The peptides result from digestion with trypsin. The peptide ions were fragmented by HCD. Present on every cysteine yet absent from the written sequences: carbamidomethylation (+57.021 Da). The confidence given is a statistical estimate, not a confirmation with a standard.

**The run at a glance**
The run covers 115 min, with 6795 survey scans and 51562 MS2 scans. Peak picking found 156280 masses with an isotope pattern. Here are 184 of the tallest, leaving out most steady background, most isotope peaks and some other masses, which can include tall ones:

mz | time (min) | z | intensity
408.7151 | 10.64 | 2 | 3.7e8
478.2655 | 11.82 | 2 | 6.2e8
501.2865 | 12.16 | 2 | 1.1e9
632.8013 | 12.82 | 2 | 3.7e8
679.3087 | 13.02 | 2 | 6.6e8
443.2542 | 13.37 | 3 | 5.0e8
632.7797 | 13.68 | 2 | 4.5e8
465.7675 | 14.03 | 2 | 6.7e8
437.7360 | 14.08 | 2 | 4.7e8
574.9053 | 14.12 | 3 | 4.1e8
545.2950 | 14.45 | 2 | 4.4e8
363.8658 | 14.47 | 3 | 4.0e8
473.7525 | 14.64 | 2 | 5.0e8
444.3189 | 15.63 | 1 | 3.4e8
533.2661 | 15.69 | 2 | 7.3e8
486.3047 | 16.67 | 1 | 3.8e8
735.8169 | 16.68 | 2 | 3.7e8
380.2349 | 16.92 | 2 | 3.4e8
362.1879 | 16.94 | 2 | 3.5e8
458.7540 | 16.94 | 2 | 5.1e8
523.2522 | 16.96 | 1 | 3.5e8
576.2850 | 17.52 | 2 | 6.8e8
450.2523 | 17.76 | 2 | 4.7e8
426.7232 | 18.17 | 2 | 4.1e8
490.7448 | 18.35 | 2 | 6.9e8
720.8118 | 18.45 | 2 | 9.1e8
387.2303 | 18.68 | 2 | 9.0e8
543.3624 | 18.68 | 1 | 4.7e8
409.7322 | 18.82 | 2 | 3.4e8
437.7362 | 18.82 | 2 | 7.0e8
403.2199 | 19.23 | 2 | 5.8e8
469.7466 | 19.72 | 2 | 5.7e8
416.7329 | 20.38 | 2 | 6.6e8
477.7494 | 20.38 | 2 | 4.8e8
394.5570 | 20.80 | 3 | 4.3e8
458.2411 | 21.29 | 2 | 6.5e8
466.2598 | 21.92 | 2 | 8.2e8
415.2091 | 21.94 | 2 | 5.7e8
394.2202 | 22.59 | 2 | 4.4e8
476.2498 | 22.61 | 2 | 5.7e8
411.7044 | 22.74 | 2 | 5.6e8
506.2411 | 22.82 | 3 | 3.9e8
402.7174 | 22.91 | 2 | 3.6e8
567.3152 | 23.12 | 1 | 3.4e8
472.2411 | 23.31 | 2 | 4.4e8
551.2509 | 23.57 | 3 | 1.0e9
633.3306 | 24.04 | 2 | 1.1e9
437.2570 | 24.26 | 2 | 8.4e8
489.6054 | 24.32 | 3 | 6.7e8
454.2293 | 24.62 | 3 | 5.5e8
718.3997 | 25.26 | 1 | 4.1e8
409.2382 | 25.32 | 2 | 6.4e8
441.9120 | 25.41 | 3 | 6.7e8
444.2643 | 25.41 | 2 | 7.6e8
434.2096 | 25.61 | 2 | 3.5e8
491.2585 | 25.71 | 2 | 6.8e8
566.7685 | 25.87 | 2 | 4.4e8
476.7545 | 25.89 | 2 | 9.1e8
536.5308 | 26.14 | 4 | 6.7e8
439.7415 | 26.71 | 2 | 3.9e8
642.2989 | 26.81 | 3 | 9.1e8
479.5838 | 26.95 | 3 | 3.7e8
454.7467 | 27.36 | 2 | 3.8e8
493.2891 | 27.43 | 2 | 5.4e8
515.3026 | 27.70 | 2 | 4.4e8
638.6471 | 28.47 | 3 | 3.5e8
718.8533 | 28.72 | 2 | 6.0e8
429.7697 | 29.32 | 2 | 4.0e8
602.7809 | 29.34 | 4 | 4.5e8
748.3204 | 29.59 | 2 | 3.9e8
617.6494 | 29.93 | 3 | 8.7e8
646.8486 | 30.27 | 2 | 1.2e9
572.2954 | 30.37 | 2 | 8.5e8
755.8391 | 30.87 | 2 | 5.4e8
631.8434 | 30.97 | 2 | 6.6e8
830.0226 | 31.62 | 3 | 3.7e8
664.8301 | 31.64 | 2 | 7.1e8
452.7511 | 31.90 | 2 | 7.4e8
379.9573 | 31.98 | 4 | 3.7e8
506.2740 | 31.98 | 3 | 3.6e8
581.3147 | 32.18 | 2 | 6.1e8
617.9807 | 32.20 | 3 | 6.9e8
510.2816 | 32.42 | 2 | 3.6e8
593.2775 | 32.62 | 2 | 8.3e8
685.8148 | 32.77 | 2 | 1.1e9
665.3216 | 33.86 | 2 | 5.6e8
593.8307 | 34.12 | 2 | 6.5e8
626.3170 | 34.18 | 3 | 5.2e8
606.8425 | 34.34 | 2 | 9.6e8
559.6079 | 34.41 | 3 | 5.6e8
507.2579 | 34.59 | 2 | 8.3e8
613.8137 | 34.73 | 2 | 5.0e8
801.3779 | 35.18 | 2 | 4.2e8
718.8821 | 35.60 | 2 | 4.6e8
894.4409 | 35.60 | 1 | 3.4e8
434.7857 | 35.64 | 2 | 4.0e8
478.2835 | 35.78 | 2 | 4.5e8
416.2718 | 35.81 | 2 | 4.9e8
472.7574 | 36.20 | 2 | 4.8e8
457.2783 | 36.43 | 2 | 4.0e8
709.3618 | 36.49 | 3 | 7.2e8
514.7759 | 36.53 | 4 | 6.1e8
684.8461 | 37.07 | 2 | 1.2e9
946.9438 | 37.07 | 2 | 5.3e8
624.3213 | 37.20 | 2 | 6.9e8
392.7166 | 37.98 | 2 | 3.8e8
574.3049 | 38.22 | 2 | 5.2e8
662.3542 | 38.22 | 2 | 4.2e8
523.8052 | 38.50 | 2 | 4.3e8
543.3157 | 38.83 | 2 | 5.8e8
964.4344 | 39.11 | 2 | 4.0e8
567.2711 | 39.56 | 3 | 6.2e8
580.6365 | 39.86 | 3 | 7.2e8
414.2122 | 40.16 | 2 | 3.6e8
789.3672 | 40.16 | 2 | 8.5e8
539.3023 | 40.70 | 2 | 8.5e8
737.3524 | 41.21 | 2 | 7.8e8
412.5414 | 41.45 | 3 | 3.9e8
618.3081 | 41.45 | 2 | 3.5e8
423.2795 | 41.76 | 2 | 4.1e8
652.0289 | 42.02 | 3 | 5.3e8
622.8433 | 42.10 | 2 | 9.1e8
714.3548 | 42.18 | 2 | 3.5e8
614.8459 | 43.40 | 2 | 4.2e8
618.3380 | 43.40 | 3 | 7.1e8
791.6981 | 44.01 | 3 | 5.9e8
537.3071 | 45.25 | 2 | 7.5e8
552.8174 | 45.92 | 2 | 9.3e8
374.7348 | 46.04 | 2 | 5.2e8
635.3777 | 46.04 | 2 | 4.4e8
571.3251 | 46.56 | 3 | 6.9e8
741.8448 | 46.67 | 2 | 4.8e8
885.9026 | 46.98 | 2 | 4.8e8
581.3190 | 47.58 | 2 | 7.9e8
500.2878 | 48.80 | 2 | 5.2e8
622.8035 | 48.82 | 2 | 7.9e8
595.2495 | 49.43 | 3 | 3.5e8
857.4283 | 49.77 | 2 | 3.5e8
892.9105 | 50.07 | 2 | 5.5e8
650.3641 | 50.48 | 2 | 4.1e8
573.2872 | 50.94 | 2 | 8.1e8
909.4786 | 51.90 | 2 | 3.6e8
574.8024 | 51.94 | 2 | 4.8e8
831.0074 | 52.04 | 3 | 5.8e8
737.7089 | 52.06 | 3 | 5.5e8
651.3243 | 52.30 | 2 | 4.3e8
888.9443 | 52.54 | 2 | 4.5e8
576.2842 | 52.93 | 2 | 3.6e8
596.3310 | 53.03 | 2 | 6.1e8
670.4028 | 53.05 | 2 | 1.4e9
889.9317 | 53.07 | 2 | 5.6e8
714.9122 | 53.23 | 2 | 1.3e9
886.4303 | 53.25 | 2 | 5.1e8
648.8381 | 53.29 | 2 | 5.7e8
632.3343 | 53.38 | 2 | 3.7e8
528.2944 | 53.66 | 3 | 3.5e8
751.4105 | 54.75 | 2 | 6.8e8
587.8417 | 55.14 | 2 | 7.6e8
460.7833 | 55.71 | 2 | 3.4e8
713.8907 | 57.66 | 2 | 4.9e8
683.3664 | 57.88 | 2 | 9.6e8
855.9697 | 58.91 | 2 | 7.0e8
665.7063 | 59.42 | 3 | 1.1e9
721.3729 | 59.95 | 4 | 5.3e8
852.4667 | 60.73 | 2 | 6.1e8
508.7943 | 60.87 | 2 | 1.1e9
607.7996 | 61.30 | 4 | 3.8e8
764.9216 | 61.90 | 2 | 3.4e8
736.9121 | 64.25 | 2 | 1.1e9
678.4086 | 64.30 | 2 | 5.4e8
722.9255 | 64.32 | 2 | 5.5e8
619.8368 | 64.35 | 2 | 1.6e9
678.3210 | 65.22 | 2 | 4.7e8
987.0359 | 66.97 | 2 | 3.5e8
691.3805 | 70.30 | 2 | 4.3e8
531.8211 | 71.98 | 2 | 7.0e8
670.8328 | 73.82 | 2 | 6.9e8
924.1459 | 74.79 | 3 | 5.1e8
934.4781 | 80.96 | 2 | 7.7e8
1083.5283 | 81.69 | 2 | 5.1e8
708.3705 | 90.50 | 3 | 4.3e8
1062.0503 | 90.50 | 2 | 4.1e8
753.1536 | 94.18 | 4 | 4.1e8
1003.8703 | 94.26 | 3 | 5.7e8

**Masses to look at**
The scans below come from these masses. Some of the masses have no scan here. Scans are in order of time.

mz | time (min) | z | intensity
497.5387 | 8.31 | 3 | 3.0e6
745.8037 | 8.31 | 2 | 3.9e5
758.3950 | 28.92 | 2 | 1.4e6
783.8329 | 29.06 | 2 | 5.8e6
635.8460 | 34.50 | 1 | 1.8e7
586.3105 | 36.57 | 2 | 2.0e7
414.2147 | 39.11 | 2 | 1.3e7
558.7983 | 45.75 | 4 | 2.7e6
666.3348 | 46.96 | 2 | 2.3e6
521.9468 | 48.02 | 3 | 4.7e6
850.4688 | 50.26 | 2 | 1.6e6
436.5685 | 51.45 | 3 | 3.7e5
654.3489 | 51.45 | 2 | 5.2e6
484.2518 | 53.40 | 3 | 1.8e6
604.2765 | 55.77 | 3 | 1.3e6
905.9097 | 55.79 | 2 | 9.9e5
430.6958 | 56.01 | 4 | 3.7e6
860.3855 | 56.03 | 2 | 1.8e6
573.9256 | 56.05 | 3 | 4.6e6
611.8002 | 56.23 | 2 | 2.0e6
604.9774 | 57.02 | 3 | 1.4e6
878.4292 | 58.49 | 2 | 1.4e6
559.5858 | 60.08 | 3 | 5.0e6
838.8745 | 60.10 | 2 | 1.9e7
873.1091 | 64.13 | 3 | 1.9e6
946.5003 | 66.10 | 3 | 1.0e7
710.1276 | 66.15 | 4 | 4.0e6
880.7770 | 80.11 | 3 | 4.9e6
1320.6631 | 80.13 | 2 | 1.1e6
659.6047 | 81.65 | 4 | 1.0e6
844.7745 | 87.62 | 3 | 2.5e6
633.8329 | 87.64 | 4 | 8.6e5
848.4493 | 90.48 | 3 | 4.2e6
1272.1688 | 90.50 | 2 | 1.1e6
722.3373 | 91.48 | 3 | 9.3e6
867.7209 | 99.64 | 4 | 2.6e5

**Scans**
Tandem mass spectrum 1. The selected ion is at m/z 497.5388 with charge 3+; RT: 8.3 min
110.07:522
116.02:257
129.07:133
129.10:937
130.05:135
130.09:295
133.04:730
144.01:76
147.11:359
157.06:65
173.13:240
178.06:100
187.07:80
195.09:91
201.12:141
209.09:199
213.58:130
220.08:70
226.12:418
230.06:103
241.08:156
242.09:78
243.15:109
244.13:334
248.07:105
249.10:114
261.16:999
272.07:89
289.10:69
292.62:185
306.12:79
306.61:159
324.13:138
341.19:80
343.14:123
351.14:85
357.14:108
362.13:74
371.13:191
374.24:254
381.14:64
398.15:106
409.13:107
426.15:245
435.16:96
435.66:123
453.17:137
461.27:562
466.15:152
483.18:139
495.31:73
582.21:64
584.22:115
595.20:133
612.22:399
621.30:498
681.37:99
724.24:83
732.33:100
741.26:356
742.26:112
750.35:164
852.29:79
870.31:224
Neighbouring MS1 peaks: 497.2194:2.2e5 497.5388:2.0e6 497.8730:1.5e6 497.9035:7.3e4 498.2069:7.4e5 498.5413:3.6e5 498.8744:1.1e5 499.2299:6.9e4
Marked peaks:
  110.07 imm. H
  129.10 y1-H2O+
  130.09 y1-NH3+
  133.04 a1+
  147.11 y1+
  173.13 int(SI-CO)
  187.07 int(GE)
  195.09 int(HG)
  201.12 int(SI)
  213.58 b3++
  220.08 int(CS-CO)
  230.06 int(CS-H2O)
  242.09 b4++
  243.15 y2-H2O+
  244.13 y2-NH3+
  248.07 int(CS)
  261.16 y2+
  272.07 b2-NH3+
  289.10 b2+
  306.12 int(HGE-H2O)
  306.61 b5++
  324.13 int(HGE)
  362.13 b6-H2O++
  371.13 b6++
  374.24 y3+
  409.13 b3-NH3+
  426.15 b3+
  435.66 b7++
  453.17 int(HGEE)
  461.27 y4+
  466.15 b4-NH3+
  483.18 b4+
  584.22 a5+
  595.20 b5-NH3+
  612.22 b5+
  621.30 y5+
  724.24 b6-NH3+
  732.33 y6-H2O+
  741.26 b6+
  750.35 y6+
  852.29 b7-H2O+
  870.31 b7+
Possible identities:
* CQHGEEECSINK (prob. 99%)

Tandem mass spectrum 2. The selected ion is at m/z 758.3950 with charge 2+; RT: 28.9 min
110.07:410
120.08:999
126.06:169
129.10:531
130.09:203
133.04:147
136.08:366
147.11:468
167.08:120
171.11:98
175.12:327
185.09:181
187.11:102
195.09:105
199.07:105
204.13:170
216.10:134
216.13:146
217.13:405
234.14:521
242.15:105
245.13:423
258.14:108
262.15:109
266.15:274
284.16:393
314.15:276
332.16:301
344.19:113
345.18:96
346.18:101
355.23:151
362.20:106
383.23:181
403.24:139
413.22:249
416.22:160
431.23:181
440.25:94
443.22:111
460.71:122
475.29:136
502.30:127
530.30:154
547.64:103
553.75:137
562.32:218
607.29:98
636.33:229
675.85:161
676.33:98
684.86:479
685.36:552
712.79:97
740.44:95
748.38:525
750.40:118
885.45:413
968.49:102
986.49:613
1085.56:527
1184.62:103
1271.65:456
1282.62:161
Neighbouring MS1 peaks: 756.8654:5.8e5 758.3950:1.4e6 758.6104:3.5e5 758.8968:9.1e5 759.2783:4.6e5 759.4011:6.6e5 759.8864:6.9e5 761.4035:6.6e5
Marked peaks:
  110.07 imm. H
  120.08 imm. F
  129.10 y1-H2O+
  130.09 y1-NH3+
  147.11 y1+
  167.08 int(PS-H2O)
  185.09 int(PS)
  187.11 int(SV)
  195.09 int(HG)
  216.10 int(QS)
  216.13 y2-H2O+
  217.13 a2+
  234.14 y2+
  242.15 int(LQ)
  245.13 b2+
  266.15 int(PSV-H2O)
  284.16 int(PSV)
  314.15 b3-H2O+
  332.16 b3+
  344.19 y3-H2O+
  345.18 y3-NH3+
  362.20 y3+
  383.23 int(PSVV)
  403.24 a4+
  413.22 b8++
  416.22 int(SLQS)
  431.23 b4+
  443.22 y8++
  475.29 y4+
  502.30 a5+
  530.30 b5+
  562.32 y5+
  636.33 y12++
  675.85 y13-H2O++
  676.33 b13-H2O++
  684.86 y13++
  685.36 y13++ 13C
  748.38 y7+
  750.40 b7-H2O+
  885.45 y8+
  968.49 y9-H2O+
  986.49 y9+
  1085.56 y10+
  1184.62 y11+
  1271.65 y12+
  1282.62 b12+
Possible identities:
* FPSVVTHGESLQSK (prob. 99%)

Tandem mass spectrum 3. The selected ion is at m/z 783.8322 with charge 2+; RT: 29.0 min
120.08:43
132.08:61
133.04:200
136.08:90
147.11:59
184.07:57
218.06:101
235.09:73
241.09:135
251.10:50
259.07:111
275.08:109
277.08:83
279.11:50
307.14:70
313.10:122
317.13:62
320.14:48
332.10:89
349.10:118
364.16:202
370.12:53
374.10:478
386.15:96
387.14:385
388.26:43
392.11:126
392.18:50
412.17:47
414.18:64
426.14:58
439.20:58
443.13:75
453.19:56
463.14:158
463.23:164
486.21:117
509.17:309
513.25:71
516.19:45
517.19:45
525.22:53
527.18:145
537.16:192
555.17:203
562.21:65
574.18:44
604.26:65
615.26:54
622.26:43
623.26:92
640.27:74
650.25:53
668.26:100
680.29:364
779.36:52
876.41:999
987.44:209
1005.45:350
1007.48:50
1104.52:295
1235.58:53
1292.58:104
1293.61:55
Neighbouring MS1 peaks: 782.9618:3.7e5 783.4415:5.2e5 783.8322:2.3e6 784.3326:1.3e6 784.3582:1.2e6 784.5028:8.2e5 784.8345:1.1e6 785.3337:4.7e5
Marked peaks:
  133.04 imm. C(cam)
  147.11 y1+
  218.06 int(GC)
  275.08 b3+
  307.14 y2+
  317.13 int(VGC)
  332.10 b4+
  349.10 int(CGM)
  364.16 y3+
  414.18 int(PVGC)
  463.14 b5+
  463.23 y4+
  513.25 int(PVGCV)
  562.21 b6+
  623.26 y5+
  680.29 y6+
  779.36 y7+
  876.41 y8+
  987.44 y9-H2O+
  1005.45 y9+
  1104.52 y10+
  1292.58 y12+
Possible identities:
* GGCGMVEPVGCVGCK (prob. 99%)

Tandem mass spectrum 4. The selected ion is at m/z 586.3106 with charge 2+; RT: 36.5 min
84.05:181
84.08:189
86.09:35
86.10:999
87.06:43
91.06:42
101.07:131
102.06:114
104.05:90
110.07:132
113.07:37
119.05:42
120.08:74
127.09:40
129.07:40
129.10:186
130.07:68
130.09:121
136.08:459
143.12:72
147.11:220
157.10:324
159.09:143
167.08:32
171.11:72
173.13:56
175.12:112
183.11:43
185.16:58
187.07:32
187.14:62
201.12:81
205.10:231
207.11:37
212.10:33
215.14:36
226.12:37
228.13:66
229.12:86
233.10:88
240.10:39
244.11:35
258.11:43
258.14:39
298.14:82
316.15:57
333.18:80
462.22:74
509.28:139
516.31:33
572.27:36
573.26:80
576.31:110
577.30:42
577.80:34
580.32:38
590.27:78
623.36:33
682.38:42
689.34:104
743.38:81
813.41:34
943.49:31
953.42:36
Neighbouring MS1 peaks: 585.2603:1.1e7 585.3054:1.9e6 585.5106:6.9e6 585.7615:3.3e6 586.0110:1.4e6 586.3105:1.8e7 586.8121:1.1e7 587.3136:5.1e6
Marked peaks:
  84.08 imm. K-NH3
  86.10 imm. L/I
  101.07 int(AG-CO)
  110.07 imm. H
  129.07 int(AG)
  129.10 y1-H2O+
  130.09 y1-NH3+
  136.08 imm. Y
  147.11 y1+
  201.12 a2+
  229.12 b2+
  258.14 y3-NH3+
  298.14 b3-H2O+
  316.15 b3+
  509.28 y5+
  577.30 precursor-H2O++
  577.80 precursor-NH3++
  580.32 y6+
  743.38 y7+
Possible identities:
* LDSLYAPHAGK (prob. 99%)

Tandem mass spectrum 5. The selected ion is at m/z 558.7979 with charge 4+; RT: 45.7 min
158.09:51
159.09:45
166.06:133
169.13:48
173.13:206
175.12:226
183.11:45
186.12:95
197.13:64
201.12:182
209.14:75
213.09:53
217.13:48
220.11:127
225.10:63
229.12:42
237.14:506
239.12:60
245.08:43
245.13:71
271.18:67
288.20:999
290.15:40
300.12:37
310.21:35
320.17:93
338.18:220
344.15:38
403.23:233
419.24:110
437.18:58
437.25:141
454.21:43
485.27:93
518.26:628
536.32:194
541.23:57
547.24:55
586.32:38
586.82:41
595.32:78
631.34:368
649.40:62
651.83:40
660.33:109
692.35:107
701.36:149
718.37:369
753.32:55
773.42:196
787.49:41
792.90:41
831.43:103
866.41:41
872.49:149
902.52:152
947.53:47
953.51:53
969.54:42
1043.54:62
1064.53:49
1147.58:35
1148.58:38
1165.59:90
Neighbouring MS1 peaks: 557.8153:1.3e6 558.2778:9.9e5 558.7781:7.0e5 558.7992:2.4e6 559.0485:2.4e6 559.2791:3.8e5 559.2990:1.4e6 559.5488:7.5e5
Marked peaks:
  158.09 y1-NH3+
  173.13 int(TV-CO)
  175.12 y1+
  183.11 int(TV-H2O)
  201.12 int(TV)
  209.14 a2+
  213.09 int(PD)
  225.10 int(HS)
  229.12 int(DI)
  237.14 b2+
  239.12 int(HT)
  271.18 y2-NH3+
  288.20 y2+
  300.12 int(SPD)
  320.17 b3-H2O+
  338.18 b3+
  344.15 int(LDD)
  403.23 y3+
  437.18 int(HSPD)
  437.25 b4+
  454.21 int(STQH)
  518.26 y4+
  536.32 b5+
  586.32 b11-H2O++
  586.82 b11-H2O++ 13C
  595.32 b11++
  631.34 y5+
  649.40 b6+
  692.35 b13-H2O++
  701.36 b13++
  718.37 y6+
  792.90 b15-NH3++
  947.53 b9-H2O+
  1043.54 y9+
Possible identities:
* VHTVVISTQHSPDISLDDLR (prob. 99%)

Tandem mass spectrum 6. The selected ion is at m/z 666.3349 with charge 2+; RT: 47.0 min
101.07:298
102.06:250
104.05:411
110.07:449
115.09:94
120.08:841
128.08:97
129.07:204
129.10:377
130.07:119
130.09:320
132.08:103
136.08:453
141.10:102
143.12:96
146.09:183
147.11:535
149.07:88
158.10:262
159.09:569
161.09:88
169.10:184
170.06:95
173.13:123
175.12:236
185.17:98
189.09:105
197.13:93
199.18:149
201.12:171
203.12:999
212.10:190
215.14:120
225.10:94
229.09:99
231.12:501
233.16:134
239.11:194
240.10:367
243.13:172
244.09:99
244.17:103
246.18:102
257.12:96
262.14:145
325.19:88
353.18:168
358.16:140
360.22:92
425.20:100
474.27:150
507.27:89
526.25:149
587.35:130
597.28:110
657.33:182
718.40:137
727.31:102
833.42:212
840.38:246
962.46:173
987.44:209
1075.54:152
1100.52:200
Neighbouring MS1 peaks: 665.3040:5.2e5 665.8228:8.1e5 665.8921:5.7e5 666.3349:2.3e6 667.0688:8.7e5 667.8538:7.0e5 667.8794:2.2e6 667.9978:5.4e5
Marked peaks:
  101.07 a1+
  102.06 imm. E
  104.05 imm. M
  129.10 y1-H2O+
  130.09 y1-NH3+
  147.11 y1+
  239.11 b2-H2O+
  240.10 b2-NH3+
  246.18 y2+
  257.12 b2+
  353.18 b3-NH3+
  358.16 int(LED)
  360.22 y3+
  474.27 y4+
  587.35 y5+
  657.33 precursor-H2O++
  718.40 y6+
  727.31 b6-H2O+
  833.42 y7+
  962.46 y8+
  1075.54 y9+
Possible identities:
* QQLEDMLNNVK (prob. 99%)

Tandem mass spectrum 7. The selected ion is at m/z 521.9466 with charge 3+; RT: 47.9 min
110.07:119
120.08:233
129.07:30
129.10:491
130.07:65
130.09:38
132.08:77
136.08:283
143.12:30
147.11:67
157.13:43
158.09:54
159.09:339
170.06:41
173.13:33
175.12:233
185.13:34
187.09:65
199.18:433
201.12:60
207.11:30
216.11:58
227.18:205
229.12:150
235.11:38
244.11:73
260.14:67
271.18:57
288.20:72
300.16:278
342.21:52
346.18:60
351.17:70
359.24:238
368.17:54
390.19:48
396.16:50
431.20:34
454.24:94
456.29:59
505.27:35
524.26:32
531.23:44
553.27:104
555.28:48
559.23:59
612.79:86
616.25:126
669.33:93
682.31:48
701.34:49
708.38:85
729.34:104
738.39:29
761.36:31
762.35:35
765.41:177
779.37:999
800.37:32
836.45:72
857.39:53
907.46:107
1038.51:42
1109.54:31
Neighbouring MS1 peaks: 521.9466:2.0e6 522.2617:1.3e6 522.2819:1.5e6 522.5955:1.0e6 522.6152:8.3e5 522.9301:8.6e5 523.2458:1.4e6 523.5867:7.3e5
Marked peaks:
  120.08 imm. F
  158.09 y1-NH3+
  175.12 y1+
  199.18 a2+
  201.12 int(LD-CO)
  207.11 int(SF-CO)
  227.18 b2+
  229.12 int(LD)
  235.11 int(SF)
  260.14 int(MK)
  300.16 int(LDA)
  390.19 y7++
  431.20 int(LDAM)
  454.24 y8++
  553.27 y5+
  555.28 y10++
  612.79 y11++
  669.33 y12++
  682.31 y6+
  761.36 y7-H2O+
  762.35 y7-NH3+
  779.37 y7+
  907.46 y8+
  1038.51 y9+
  1109.54 y10+
Possible identities:
* LLLDAMKPEGSSFR (prob. 99%)

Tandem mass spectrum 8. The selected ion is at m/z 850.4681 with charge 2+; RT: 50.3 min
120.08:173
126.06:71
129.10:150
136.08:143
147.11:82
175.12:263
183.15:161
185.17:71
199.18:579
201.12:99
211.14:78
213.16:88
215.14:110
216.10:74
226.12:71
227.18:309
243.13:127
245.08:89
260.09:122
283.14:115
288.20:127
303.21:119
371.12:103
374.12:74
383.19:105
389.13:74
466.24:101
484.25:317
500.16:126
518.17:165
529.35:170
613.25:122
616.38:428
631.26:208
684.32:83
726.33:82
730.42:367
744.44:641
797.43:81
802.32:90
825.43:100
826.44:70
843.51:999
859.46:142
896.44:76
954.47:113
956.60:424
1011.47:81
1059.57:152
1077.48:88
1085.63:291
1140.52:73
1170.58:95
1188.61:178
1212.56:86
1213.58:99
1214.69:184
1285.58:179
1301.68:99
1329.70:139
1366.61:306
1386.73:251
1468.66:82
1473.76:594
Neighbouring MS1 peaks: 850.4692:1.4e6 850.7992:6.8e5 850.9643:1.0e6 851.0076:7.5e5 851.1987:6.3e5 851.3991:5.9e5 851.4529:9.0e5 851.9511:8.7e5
Marked peaks: none made
Possible identities: unknown

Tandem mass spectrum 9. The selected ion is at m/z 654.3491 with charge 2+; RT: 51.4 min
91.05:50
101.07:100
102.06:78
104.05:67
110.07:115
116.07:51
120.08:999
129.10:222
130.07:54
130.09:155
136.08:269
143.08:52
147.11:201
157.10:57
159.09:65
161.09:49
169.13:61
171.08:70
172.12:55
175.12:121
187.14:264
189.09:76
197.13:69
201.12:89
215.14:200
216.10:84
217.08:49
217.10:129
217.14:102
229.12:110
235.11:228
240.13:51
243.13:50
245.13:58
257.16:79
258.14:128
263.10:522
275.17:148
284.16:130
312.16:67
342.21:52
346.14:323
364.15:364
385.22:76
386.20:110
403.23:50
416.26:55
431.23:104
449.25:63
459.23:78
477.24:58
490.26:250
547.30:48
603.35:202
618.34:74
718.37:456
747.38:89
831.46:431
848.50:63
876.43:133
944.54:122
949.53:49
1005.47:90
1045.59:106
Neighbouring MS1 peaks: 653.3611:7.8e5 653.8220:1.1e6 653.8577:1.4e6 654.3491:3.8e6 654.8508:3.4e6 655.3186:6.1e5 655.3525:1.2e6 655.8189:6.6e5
Marked peaks:
  101.07 imm. Q
  120.08 imm. F
  129.10 y1-H2O+
  130.09 y1-NH3+
  147.11 y1+
  187.14 int(TL-CO)
  189.09 int(DT-CO)
  197.13 int(TL-H2O)
  201.12 int(LS)
  215.14 int(TL)
  216.10 int(SQ)
  217.08 int(DT)
  229.12 int(ID)
  235.11 a2+
  257.16 y2-H2O+
  258.14 y2-NH3+
  263.10 b2+
  275.17 y2+
  342.21 int(LID)
  346.14 b3-H2O+
  364.15 b3+
  385.22 y3-H2O+
  386.20 y3-NH3+
  403.23 y3+
  459.23 b4-H2O+
  477.24 b4+
  490.26 y4+
  603.35 y5+
  718.37 y6+
  831.46 y7+
  944.54 y8+
  1045.59 y9+
Possible identities:
* FDTLIDLSQQK (prob. 99%)

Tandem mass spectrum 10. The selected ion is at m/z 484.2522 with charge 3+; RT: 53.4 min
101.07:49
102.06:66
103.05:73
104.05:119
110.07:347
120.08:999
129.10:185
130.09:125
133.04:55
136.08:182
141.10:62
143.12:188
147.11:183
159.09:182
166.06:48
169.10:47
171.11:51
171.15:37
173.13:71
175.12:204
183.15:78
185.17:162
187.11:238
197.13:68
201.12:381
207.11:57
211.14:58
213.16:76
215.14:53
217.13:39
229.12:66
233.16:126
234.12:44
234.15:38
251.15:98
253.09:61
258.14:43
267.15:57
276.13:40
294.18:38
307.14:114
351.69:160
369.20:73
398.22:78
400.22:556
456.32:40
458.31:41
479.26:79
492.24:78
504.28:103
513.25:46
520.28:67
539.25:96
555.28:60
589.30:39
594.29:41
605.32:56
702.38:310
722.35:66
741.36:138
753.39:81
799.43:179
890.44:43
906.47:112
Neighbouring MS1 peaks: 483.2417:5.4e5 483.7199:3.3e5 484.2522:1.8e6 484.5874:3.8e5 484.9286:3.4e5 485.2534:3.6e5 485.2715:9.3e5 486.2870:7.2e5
Marked peaks:
  102.06 imm. E
  110.07 imm. H
  120.08 imm. F
  129.10 y1-H2O+
  130.09 y1-NH3+
  133.04 imm. C(cam)
  136.08 imm. Y
  147.11 y1+
  233.16 a2+
  307.14 y2+
  398.22 int(FLH)
  479.26 int(LHDI)
  539.25 y8++
Possible identities:
* LFLHDIEYLCK (prob. 90%)

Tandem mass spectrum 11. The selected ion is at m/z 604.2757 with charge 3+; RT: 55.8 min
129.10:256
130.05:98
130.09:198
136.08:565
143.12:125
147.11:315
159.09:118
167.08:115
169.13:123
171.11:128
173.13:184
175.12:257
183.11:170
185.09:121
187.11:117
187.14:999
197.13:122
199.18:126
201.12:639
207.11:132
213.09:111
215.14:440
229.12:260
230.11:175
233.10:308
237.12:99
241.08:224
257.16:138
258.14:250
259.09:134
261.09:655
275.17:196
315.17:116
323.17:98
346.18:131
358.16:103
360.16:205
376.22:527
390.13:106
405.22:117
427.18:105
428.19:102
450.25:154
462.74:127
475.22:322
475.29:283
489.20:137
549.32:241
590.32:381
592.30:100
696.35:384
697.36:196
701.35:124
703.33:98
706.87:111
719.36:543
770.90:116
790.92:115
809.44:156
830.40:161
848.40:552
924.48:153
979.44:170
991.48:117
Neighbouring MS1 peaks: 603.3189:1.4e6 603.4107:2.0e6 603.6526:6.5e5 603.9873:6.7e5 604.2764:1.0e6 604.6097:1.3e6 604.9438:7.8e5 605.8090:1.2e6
Marked peaks:
  129.10 y1-H2O+
  130.09 y1-NH3+
  147.11 y1+
  173.13 int(VT-CO)
  183.11 int(VT-H2O)
  187.14 a2+
  197.13 b2-H2O+
  201.12 int(VT)
  215.14 b2+
  229.12 int(EV)
  230.11 int(TQ)
  233.10 int(ME-CO)
  241.08 int(EE-H2O)
  257.16 y2-H2O+
  258.14 y2-NH3+
  259.09 int(EE)
  261.09 int(ME)
  275.17 y2+
  346.18 b3+
  358.16 int(EVE)
  360.16 int(MEV)
  376.22 y3+
  390.13 int(EEM)
  475.22 b4+
  475.29 y4+
  489.20 int(MEVE)
  590.32 y5+
  701.35 y6-H2O+
  703.33 b6+
  719.36 y6+
  830.40 y7-H2O+
  848.40 y7+
  979.44 y8+
Possible identities:
* TIMEVEEMEEDVTQK (prob. 99%)

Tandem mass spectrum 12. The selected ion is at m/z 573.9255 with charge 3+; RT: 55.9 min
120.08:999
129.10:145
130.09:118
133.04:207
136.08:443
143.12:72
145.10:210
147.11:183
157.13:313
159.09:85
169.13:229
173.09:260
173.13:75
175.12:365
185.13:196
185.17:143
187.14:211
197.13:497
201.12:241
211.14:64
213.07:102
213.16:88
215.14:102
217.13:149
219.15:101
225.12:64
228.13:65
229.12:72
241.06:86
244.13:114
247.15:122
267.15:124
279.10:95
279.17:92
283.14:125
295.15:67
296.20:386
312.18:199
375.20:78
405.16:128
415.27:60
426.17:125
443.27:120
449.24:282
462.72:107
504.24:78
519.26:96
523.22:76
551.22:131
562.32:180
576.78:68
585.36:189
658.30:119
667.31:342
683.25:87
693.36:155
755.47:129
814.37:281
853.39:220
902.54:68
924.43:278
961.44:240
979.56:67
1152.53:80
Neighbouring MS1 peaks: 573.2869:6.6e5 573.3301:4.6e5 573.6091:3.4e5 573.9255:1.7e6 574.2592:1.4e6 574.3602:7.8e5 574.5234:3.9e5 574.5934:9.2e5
Marked peaks:
  120.08 imm. F
  133.04 a1+
  136.08 imm. Y
  175.12 y1+
  225.12 y3++
  295.15 y2-NH3+
  312.18 y2+
  405.16 b3+
  426.17 int(FYD)
  449.24 y3+
  462.72 y7++
  519.26 y8++
  523.22 int(PFYD)
  562.32 y4+
  576.78 y9++
  658.30 y10++
  683.25 b5+
  693.36 y5+
  853.39 y6+
  924.43 y7+
  1152.53 y9+
Possible identities:
* CPFYDIACMLHHR (prob. 99%)
Further peaks fit a co-eluting peptide: ALFFYEAER, 2+, precursor 573.29. Ions: b2+ 185.13, y3+ 375.20, y4+ 504.24, y5+ 667.31, y6+ 814.37, y7+ 961.44

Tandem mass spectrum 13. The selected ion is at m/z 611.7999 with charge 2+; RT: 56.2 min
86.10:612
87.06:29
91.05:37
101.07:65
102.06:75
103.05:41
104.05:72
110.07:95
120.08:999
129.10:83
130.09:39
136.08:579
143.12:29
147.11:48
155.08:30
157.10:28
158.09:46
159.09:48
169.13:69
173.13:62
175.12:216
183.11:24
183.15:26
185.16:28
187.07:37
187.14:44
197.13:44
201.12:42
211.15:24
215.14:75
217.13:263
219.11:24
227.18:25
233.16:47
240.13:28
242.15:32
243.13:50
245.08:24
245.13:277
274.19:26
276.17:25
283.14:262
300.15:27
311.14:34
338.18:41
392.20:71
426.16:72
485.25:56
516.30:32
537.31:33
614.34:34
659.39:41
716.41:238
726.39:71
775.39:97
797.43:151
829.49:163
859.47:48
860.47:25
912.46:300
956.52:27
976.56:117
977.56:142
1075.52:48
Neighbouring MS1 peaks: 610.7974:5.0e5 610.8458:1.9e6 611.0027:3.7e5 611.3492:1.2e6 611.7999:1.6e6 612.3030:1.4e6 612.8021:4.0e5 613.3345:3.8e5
Marked peaks:
  86.10 imm. L/I
  101.07 imm. Q
  120.08 imm. F
  136.08 imm. Y
  158.09 y1-NH3+
  175.12 y1+
  187.07 int(DA)
  242.15 int(LQ)
  283.14 a2+
  300.15 int(DAL)
  311.14 b2+
  338.18 y2+
  426.16 b3+
  485.25 y3+
  726.39 y5+
  797.43 y6+
  912.46 y7+
  1075.52 y8+
Possible identities:
* FYDALQFYR (prob. 99%)

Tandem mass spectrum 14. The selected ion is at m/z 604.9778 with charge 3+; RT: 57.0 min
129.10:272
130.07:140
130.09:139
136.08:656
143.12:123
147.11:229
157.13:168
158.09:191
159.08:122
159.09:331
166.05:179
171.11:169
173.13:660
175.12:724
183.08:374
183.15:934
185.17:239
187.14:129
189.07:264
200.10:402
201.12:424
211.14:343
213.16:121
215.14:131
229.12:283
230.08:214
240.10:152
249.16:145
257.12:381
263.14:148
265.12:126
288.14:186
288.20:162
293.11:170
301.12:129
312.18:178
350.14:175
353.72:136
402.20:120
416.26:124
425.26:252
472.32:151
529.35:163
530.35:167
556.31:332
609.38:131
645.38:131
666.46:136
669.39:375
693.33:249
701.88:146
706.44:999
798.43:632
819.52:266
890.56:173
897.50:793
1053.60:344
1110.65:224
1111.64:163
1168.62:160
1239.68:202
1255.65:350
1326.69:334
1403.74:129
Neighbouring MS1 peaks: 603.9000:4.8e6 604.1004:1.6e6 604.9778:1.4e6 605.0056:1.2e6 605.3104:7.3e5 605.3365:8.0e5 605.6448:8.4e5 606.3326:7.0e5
Marked peaks:
  158.09 y1-NH3+
  175.12 y1+
  183.08 b2-NH3+
  200.10 b2+
  240.10 b3-NH3+
  257.12 b3+
  288.14 int(GMV)
  312.18 y2+
  425.26 y3+
  556.31 y4+
  669.39 y5+
  798.43 y6+
  897.50 y7+
  1053.60 y9+
  1168.62 y10+
  1255.65 y11+
  1326.69 y12+
Possible identities:
* AQGMVASDGVVEIMLHR (prob. 99%)

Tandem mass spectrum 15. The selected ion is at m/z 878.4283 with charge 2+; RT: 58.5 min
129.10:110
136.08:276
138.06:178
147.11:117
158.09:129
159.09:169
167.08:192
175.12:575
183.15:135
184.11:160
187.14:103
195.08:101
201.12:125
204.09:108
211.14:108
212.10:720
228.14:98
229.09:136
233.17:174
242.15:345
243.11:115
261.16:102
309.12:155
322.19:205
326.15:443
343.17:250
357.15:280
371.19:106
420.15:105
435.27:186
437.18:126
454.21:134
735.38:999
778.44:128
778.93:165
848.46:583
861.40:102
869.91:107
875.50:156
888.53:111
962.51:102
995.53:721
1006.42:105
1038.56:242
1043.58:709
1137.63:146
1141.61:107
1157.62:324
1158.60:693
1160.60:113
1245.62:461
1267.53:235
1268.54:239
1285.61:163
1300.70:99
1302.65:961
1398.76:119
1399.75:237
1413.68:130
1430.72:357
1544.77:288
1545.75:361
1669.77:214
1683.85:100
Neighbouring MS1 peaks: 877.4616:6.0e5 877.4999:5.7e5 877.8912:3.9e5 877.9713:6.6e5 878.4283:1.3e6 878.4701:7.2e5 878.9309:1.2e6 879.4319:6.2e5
Marked peaks:
  136.08 imm. Y
  158.09 y1-NH3+
  175.12 y1+
  184.11 a2+
  195.08 b2-NH3+
  212.10 b2+
  229.09 int(NN)
  233.17 int(FI-CO)
  243.11 int(NQ)
  261.16 int(FI)
  309.12 b3-NH3+
  322.19 y2+
  326.15 b3+
  357.15 int(NNQ)
  435.27 y3+
  437.18 b4-NH3+
  454.21 b4+
  735.38 y6+
  848.46 y7+
  869.91 precursor-NH3++
  995.53 y8+
  1158.60 y9+
  1245.62 y10+
  1285.61 y11-NH3+
  1302.65 y11+
  1413.68 y12-NH3+
  1430.72 y12+
  1544.77 y13+
Possible identities:
* PNNQGSYFIGNEIFR (prob. 99%)

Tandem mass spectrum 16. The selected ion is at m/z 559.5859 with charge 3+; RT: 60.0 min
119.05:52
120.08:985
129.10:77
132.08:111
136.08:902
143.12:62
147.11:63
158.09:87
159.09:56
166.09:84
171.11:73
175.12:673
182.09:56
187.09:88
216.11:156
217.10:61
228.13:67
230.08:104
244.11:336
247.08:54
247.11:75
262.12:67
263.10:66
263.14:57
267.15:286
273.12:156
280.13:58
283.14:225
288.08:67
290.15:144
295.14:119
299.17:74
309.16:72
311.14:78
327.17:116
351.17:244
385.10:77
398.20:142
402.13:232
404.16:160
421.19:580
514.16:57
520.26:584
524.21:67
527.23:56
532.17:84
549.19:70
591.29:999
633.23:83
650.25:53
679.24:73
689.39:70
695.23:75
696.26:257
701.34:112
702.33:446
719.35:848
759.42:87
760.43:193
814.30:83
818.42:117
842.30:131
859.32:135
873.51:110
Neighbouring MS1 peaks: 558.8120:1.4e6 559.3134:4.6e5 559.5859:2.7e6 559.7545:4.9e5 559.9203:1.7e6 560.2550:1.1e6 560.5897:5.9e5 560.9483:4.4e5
Marked peaks:
  120.08 imm. F
  136.08 imm. Y
  143.12 int(AV-CO)
  158.09 y1-NH3+
  171.11 int(AV)
  175.12 y1+
  228.13 int(VQ)
  230.08 int(ND)
  247.08 int(MD)
  262.12 int(FN)
  263.14 int(YV)
  267.15 a2+
  273.12 y2-NH3+
  288.08 int(DGD)
  290.15 y2+
  295.14 b2+
  299.17 int(VQA)
  351.17 y6-H2O++
  402.13 int(NDGD)
  404.16 y3-NH3+
  421.19 y3+
  520.26 y4+
  524.21 b4+
  591.29 y5+
  679.24 b6-NH3+
  696.26 b6+
  701.34 y6-H2O+
  702.33 y6-NH3+
  719.35 y6+
  818.42 y7+
  842.30 b7-NH3+
  859.32 b7+
Possible identities:
* FFNDGDYVQAVMDR (prob. 99%)

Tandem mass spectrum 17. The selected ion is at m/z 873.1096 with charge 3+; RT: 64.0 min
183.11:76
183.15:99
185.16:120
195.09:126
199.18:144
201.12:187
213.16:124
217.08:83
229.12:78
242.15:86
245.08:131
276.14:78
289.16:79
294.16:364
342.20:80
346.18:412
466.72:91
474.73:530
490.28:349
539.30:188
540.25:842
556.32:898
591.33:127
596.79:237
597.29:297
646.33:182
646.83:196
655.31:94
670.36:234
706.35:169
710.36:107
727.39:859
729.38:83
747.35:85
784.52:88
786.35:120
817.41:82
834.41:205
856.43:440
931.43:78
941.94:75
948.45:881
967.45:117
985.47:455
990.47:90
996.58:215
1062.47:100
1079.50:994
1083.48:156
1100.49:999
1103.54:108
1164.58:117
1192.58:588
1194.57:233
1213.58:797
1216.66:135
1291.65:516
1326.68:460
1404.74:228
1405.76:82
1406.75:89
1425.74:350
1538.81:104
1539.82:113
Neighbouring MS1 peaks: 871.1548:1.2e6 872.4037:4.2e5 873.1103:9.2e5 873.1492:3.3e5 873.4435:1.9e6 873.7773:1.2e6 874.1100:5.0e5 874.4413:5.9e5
Marked peaks:
  183.11 int(VT-H2O)
  185.16 int(IV-CO)
  195.09 b2+
  201.12 int(VT)
  213.16 int(IV)
  217.08 int(TD)
  229.12 int(LD)
  245.08 int(DE)
  276.14 b3-H2O+
  289.16 y2+
  294.16 b3+
  342.20 int(LLD)
  346.18 y3+
  474.73 b9++
  490.28 b5+
  539.30 y5-NH3+
  540.25 b10++
  556.32 y5+
  591.33 b6+
  596.79 b11++
  597.29 b11++ 13C
  646.33 b12++
  646.83 b12++ 13C
  655.31 int(PVTDQN)
  670.36 y6+
  706.35 b7+
  710.36 y7-NH3+
  727.39 y7+
  834.41 b8+
  856.43 y8+
  931.43 b9-NH3+
  948.45 b9+
  967.45 y9-H2O+
  985.47 y9+
  1062.47 b10-NH3+
  1079.50 b10+
  1083.48 y10-NH3+
  1100.49 y10+
  1164.58 a11+
  1192.58 b11+
  1213.58 y11+
  1291.65 b12+
  1326.68 y12+
  1404.74 b13+
  1425.74 y13+
  1538.81 y14+
  1539.82 y14+ 13C
Possible identities:
* HGVPVTDQNMIVLLDEEGNPLGNR (prob. 99%)

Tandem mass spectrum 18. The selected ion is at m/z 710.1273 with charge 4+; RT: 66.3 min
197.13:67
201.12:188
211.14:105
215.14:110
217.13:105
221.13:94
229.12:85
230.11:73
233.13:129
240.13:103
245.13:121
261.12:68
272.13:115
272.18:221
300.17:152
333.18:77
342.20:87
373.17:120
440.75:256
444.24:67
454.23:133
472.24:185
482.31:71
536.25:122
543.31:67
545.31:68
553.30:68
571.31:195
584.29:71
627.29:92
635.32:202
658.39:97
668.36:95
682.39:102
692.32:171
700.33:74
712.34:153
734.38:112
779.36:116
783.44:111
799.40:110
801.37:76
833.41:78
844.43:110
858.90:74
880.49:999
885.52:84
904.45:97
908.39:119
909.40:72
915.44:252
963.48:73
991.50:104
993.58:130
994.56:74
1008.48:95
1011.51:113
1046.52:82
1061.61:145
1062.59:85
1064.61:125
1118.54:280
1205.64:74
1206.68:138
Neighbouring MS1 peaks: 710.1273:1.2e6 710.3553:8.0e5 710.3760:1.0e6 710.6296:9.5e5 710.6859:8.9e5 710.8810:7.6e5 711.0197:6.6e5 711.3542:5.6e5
Marked peaks:
  201.12 b2+
  240.13 b3-H2O+
  272.13 int(GVD)
  373.17 int(TGVD)
  440.75 y8++
  444.24 a5+
  454.23 b5-H2O+
  472.24 b5+
  482.31 y4+
  536.25 int(PTAEH)
  543.31 a6+
  553.30 b6-H2O+
  571.31 b6+
  635.32 int(PTAEHV)
  668.36 b7+
  682.39 y6+
  783.44 y7+
  799.40 b8+
  880.49 y8+
  993.58 y9+
  1064.61 y10+
  1206.68 y12+
Possible identities:
* VTGVDVPMPYTQTLEAAALPTAEHVVK (prob. 90%)

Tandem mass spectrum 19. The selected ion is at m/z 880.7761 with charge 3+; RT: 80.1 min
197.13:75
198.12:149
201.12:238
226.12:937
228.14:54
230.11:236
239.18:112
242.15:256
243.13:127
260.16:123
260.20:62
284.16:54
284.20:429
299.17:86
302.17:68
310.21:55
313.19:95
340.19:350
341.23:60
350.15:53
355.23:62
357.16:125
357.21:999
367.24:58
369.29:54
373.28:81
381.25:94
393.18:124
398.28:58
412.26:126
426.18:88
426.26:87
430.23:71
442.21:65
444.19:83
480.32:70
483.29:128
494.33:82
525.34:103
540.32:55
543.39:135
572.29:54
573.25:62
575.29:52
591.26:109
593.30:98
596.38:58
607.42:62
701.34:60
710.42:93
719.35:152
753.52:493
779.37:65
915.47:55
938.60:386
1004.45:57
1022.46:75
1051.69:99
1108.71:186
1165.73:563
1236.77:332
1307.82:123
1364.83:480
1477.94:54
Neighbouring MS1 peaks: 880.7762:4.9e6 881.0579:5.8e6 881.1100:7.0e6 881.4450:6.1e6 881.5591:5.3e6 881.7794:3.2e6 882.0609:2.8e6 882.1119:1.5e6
Marked peaks:
  201.12 b2+
  242.15 y2-H2O+
  243.13 y2-NH3+
  260.16 y2+
  284.16 b3-H2O+
  302.17 b3+
  340.19 y3-NH3+
  357.16 int(PQM)
  357.21 y3+
  393.18 int(TQY)
  430.23 b4+
  444.19 int(PQMS)
  591.26 int(PQMSF)
  779.37 b6+
  1004.45 b8-H2O+
  1022.46 b8+
Possible identities:
* TVTQYWNESLTELKPQMSFPQL (prob. 90%)

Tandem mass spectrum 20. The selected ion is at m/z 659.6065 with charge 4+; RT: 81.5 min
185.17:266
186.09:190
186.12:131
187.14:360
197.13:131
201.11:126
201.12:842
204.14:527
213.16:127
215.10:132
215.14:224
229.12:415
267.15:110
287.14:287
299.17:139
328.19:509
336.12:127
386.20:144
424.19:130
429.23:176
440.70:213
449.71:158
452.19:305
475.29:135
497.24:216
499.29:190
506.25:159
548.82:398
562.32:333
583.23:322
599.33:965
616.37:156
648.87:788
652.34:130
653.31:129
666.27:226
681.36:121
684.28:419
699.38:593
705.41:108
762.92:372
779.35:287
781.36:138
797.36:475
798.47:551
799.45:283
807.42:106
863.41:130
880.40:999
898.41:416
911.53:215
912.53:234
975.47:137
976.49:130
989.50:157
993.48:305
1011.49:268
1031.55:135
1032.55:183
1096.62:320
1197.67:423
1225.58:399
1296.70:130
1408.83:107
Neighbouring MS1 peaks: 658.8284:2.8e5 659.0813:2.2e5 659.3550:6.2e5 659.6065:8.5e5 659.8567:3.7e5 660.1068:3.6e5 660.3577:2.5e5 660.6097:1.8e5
Marked peaks:
  185.17 int(LV-CO)
  186.09 int(GQ)
  186.12 y2-H2O+
  187.14 int(TI-CO)
  197.13 int(TI-H2O)
  201.12 int(VT)
  204.14 y2+
  213.16 int(LV)
  215.10 int(VD)
  215.14 int(TI)
  229.12 int(DI)
  287.14 a3+
  299.17 int(GQI)
  328.19 int(LVD)
  386.20 int(VTGQ)
  424.19 a4+
  429.23 int(TLVD)
  440.70 b8-H2O++
  449.71 b8++
  452.19 b4+
  475.29 y5+
  497.24 b9-H2O++
  506.25 b9++
  548.82 y11++
  562.32 y6+
  583.23 b5+
  599.33 y12++
  648.87 y13++
  666.27 b6-H2O+
  681.36 y7-H2O+
  684.28 b6+
  699.38 y7+
  705.41 y14++
  762.92 y15++
  779.35 b7-H2O+
  797.36 b7+
  880.40 b8-H2O+
  898.41 b8+
  911.53 y9+
  912.53 y9+ 13C
  993.48 b9-H2O+
  1011.49 b9+
  1096.62 y11+
  1197.67 y12+
  1225.58 b11+
Possible identities:
* ADQHMTITLVDIVTGQIVHSASIGK at M+1 (prob. 99%)

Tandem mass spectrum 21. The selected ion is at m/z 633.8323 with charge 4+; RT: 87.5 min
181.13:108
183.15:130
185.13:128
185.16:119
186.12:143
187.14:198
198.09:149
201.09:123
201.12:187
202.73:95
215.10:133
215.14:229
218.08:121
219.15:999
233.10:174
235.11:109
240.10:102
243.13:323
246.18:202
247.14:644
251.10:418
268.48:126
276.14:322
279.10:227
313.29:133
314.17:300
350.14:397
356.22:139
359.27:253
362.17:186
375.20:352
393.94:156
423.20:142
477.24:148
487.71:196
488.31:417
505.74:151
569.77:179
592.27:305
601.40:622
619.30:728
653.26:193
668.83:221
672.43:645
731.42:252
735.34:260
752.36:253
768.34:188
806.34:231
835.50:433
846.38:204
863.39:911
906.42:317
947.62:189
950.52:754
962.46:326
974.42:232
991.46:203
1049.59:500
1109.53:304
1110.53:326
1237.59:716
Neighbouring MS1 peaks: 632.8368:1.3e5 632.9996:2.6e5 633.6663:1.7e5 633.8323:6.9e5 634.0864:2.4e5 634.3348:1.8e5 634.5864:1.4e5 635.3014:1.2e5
Marked peaks:
  185.13 int(AI)
  215.10 int(VD)
  215.14 int(IE-CO)
  219.15 a2+
  235.11 int(YA)
  243.13 int(IE)
  246.18 y2+
  247.14 b2+
  251.10 int(DY-CO)
  276.14 int(FQ)
  279.10 int(DY)
  314.17 int(AIE)
  350.14 int(DYA)
  356.22 int(IEL)
  359.27 y3+
  362.17 int(FVD)
  375.20 b3+
  477.24 int(YAIE)
  488.31 y4+
  601.40 y5+
  619.30 b10++
  668.83 b11++
  672.43 y6+
  735.34 int(PIHEEE)
  835.50 y7+
  950.52 y8+
  1049.59 y9+
  1109.53 b9+
  1110.53 b9+ 13C
  1237.59 b10+
Possible identities:
* VFQPIHEEEQVFVDYAIELVK (prob. 99%)

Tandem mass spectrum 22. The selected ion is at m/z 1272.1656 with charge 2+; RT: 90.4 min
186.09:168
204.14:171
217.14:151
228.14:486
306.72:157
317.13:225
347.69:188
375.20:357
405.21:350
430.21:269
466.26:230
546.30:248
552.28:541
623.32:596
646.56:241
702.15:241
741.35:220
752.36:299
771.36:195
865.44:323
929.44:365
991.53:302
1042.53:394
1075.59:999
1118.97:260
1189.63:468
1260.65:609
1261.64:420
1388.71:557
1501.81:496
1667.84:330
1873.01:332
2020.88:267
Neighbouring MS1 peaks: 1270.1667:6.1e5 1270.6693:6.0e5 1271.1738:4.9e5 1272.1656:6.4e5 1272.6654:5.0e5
Marked peaks:
  186.09 int(GQ)
  217.14 a2+
  317.13 int(MGQ)
  405.21 y4+
  430.21 b4+
  552.28 y5+
  623.32 y6+
  752.36 y7+
  865.44 y8+
  929.44 b8+
  1042.53 b9+
  1075.59 y10+
  1189.63 y11+
  1260.65 y12+
  1388.71 y13+
  1501.81 y14+
Possible identities:
* IMGQLEEQLLQANPILEAFGNSK (prob. 99%)

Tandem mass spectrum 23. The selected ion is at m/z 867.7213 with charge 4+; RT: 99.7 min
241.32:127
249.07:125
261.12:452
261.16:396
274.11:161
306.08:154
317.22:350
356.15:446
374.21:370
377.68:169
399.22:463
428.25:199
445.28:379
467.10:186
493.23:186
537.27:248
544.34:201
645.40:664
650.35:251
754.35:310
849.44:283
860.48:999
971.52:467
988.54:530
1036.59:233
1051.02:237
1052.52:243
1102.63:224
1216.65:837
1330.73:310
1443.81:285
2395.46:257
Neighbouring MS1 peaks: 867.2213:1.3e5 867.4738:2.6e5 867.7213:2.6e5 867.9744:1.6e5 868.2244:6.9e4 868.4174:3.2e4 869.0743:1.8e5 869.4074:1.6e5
Marked peaks:
  261.12 int(PY)
  261.16 b2+
  317.22 y3+
  356.15 int(PEE)
  374.21 int(PYL)
  399.22 int(PSIT)
  428.25 y4-NH3+
  445.28 y4+
  537.27 int(PYLY)
  544.34 y5+
  645.40 y6+
  650.35 int(PYLYL)
  860.48 y8+
  971.52 y9-NH3+
  988.54 y9+
  1216.65 y11+
Possible identities:
* IFPSITPEELSATTPYLYLLDIQSQTVQGLK at M+2 (prob. 90%)

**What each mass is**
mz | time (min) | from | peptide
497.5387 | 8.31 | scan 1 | CQHGEEECSINK
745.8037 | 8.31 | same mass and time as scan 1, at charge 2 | CQHGEEECSINK
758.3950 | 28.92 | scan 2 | FPSVVTHGESLQSK
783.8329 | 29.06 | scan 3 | GGCGMVEPVGCVGCK
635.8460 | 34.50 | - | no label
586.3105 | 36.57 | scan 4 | LDSLYAPHAGK
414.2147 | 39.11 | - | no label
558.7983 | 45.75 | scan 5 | VHTVVISTQHSPDISLDDLR
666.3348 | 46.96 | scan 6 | QQLEDMLNNVK
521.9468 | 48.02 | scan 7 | LLLDAMKPEGSSFR
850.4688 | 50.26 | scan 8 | no label
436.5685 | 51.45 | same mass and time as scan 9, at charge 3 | FDTLIDLSQQK
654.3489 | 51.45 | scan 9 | FDTLIDLSQQK
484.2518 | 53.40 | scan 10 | LFLHDIEYLCK
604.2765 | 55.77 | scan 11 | TIMEVEEMEEDVTQK
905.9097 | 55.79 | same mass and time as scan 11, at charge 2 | TIMEVEEMEEDVTQK
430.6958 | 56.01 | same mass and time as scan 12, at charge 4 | CPFYDIACMLHHR
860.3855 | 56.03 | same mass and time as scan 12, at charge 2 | CPFYDIACMLHHR
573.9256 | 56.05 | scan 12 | CPFYDIACMLHHR
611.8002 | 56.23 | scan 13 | FYDALQFYR
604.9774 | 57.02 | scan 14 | AQGMVASDGVVEIMLHR
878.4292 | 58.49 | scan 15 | PNNQGSYFIGNEIFR
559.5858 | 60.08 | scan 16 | FFNDGDYVQAVMDR
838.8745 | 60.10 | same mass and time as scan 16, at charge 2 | FFNDGDYVQAVMDR
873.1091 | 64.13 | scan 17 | HGVPVTDQNMIVLLDEEGNPLGNR
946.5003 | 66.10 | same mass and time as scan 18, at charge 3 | VTGVDVPMPYTQTLEAAALPTAEHVVK
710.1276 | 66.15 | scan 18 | VTGVDVPMPYTQTLEAAALPTAEHVVK
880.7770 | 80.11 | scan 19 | TVTQYWNESLTELKPQMSFPQL
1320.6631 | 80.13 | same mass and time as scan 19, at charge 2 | TVTQYWNESLTELKPQMSFPQL
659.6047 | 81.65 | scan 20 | ADQHMTITLVDIVTGQIVHSASIGK at M+1
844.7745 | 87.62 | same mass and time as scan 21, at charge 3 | VFQPIHEEEQVFVDYAIELVK
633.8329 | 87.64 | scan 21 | VFQPIHEEEQVFVDYAIELVK
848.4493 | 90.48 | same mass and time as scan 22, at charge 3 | IMGQLEEQLLQANPILEAFGNSK
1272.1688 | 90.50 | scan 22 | IMGQLEEQLLQANPILEAFGNSK
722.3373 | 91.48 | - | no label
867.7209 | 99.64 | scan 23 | IFPSITPEELSATTPYLYLLDIQSQTVQGLK at M+2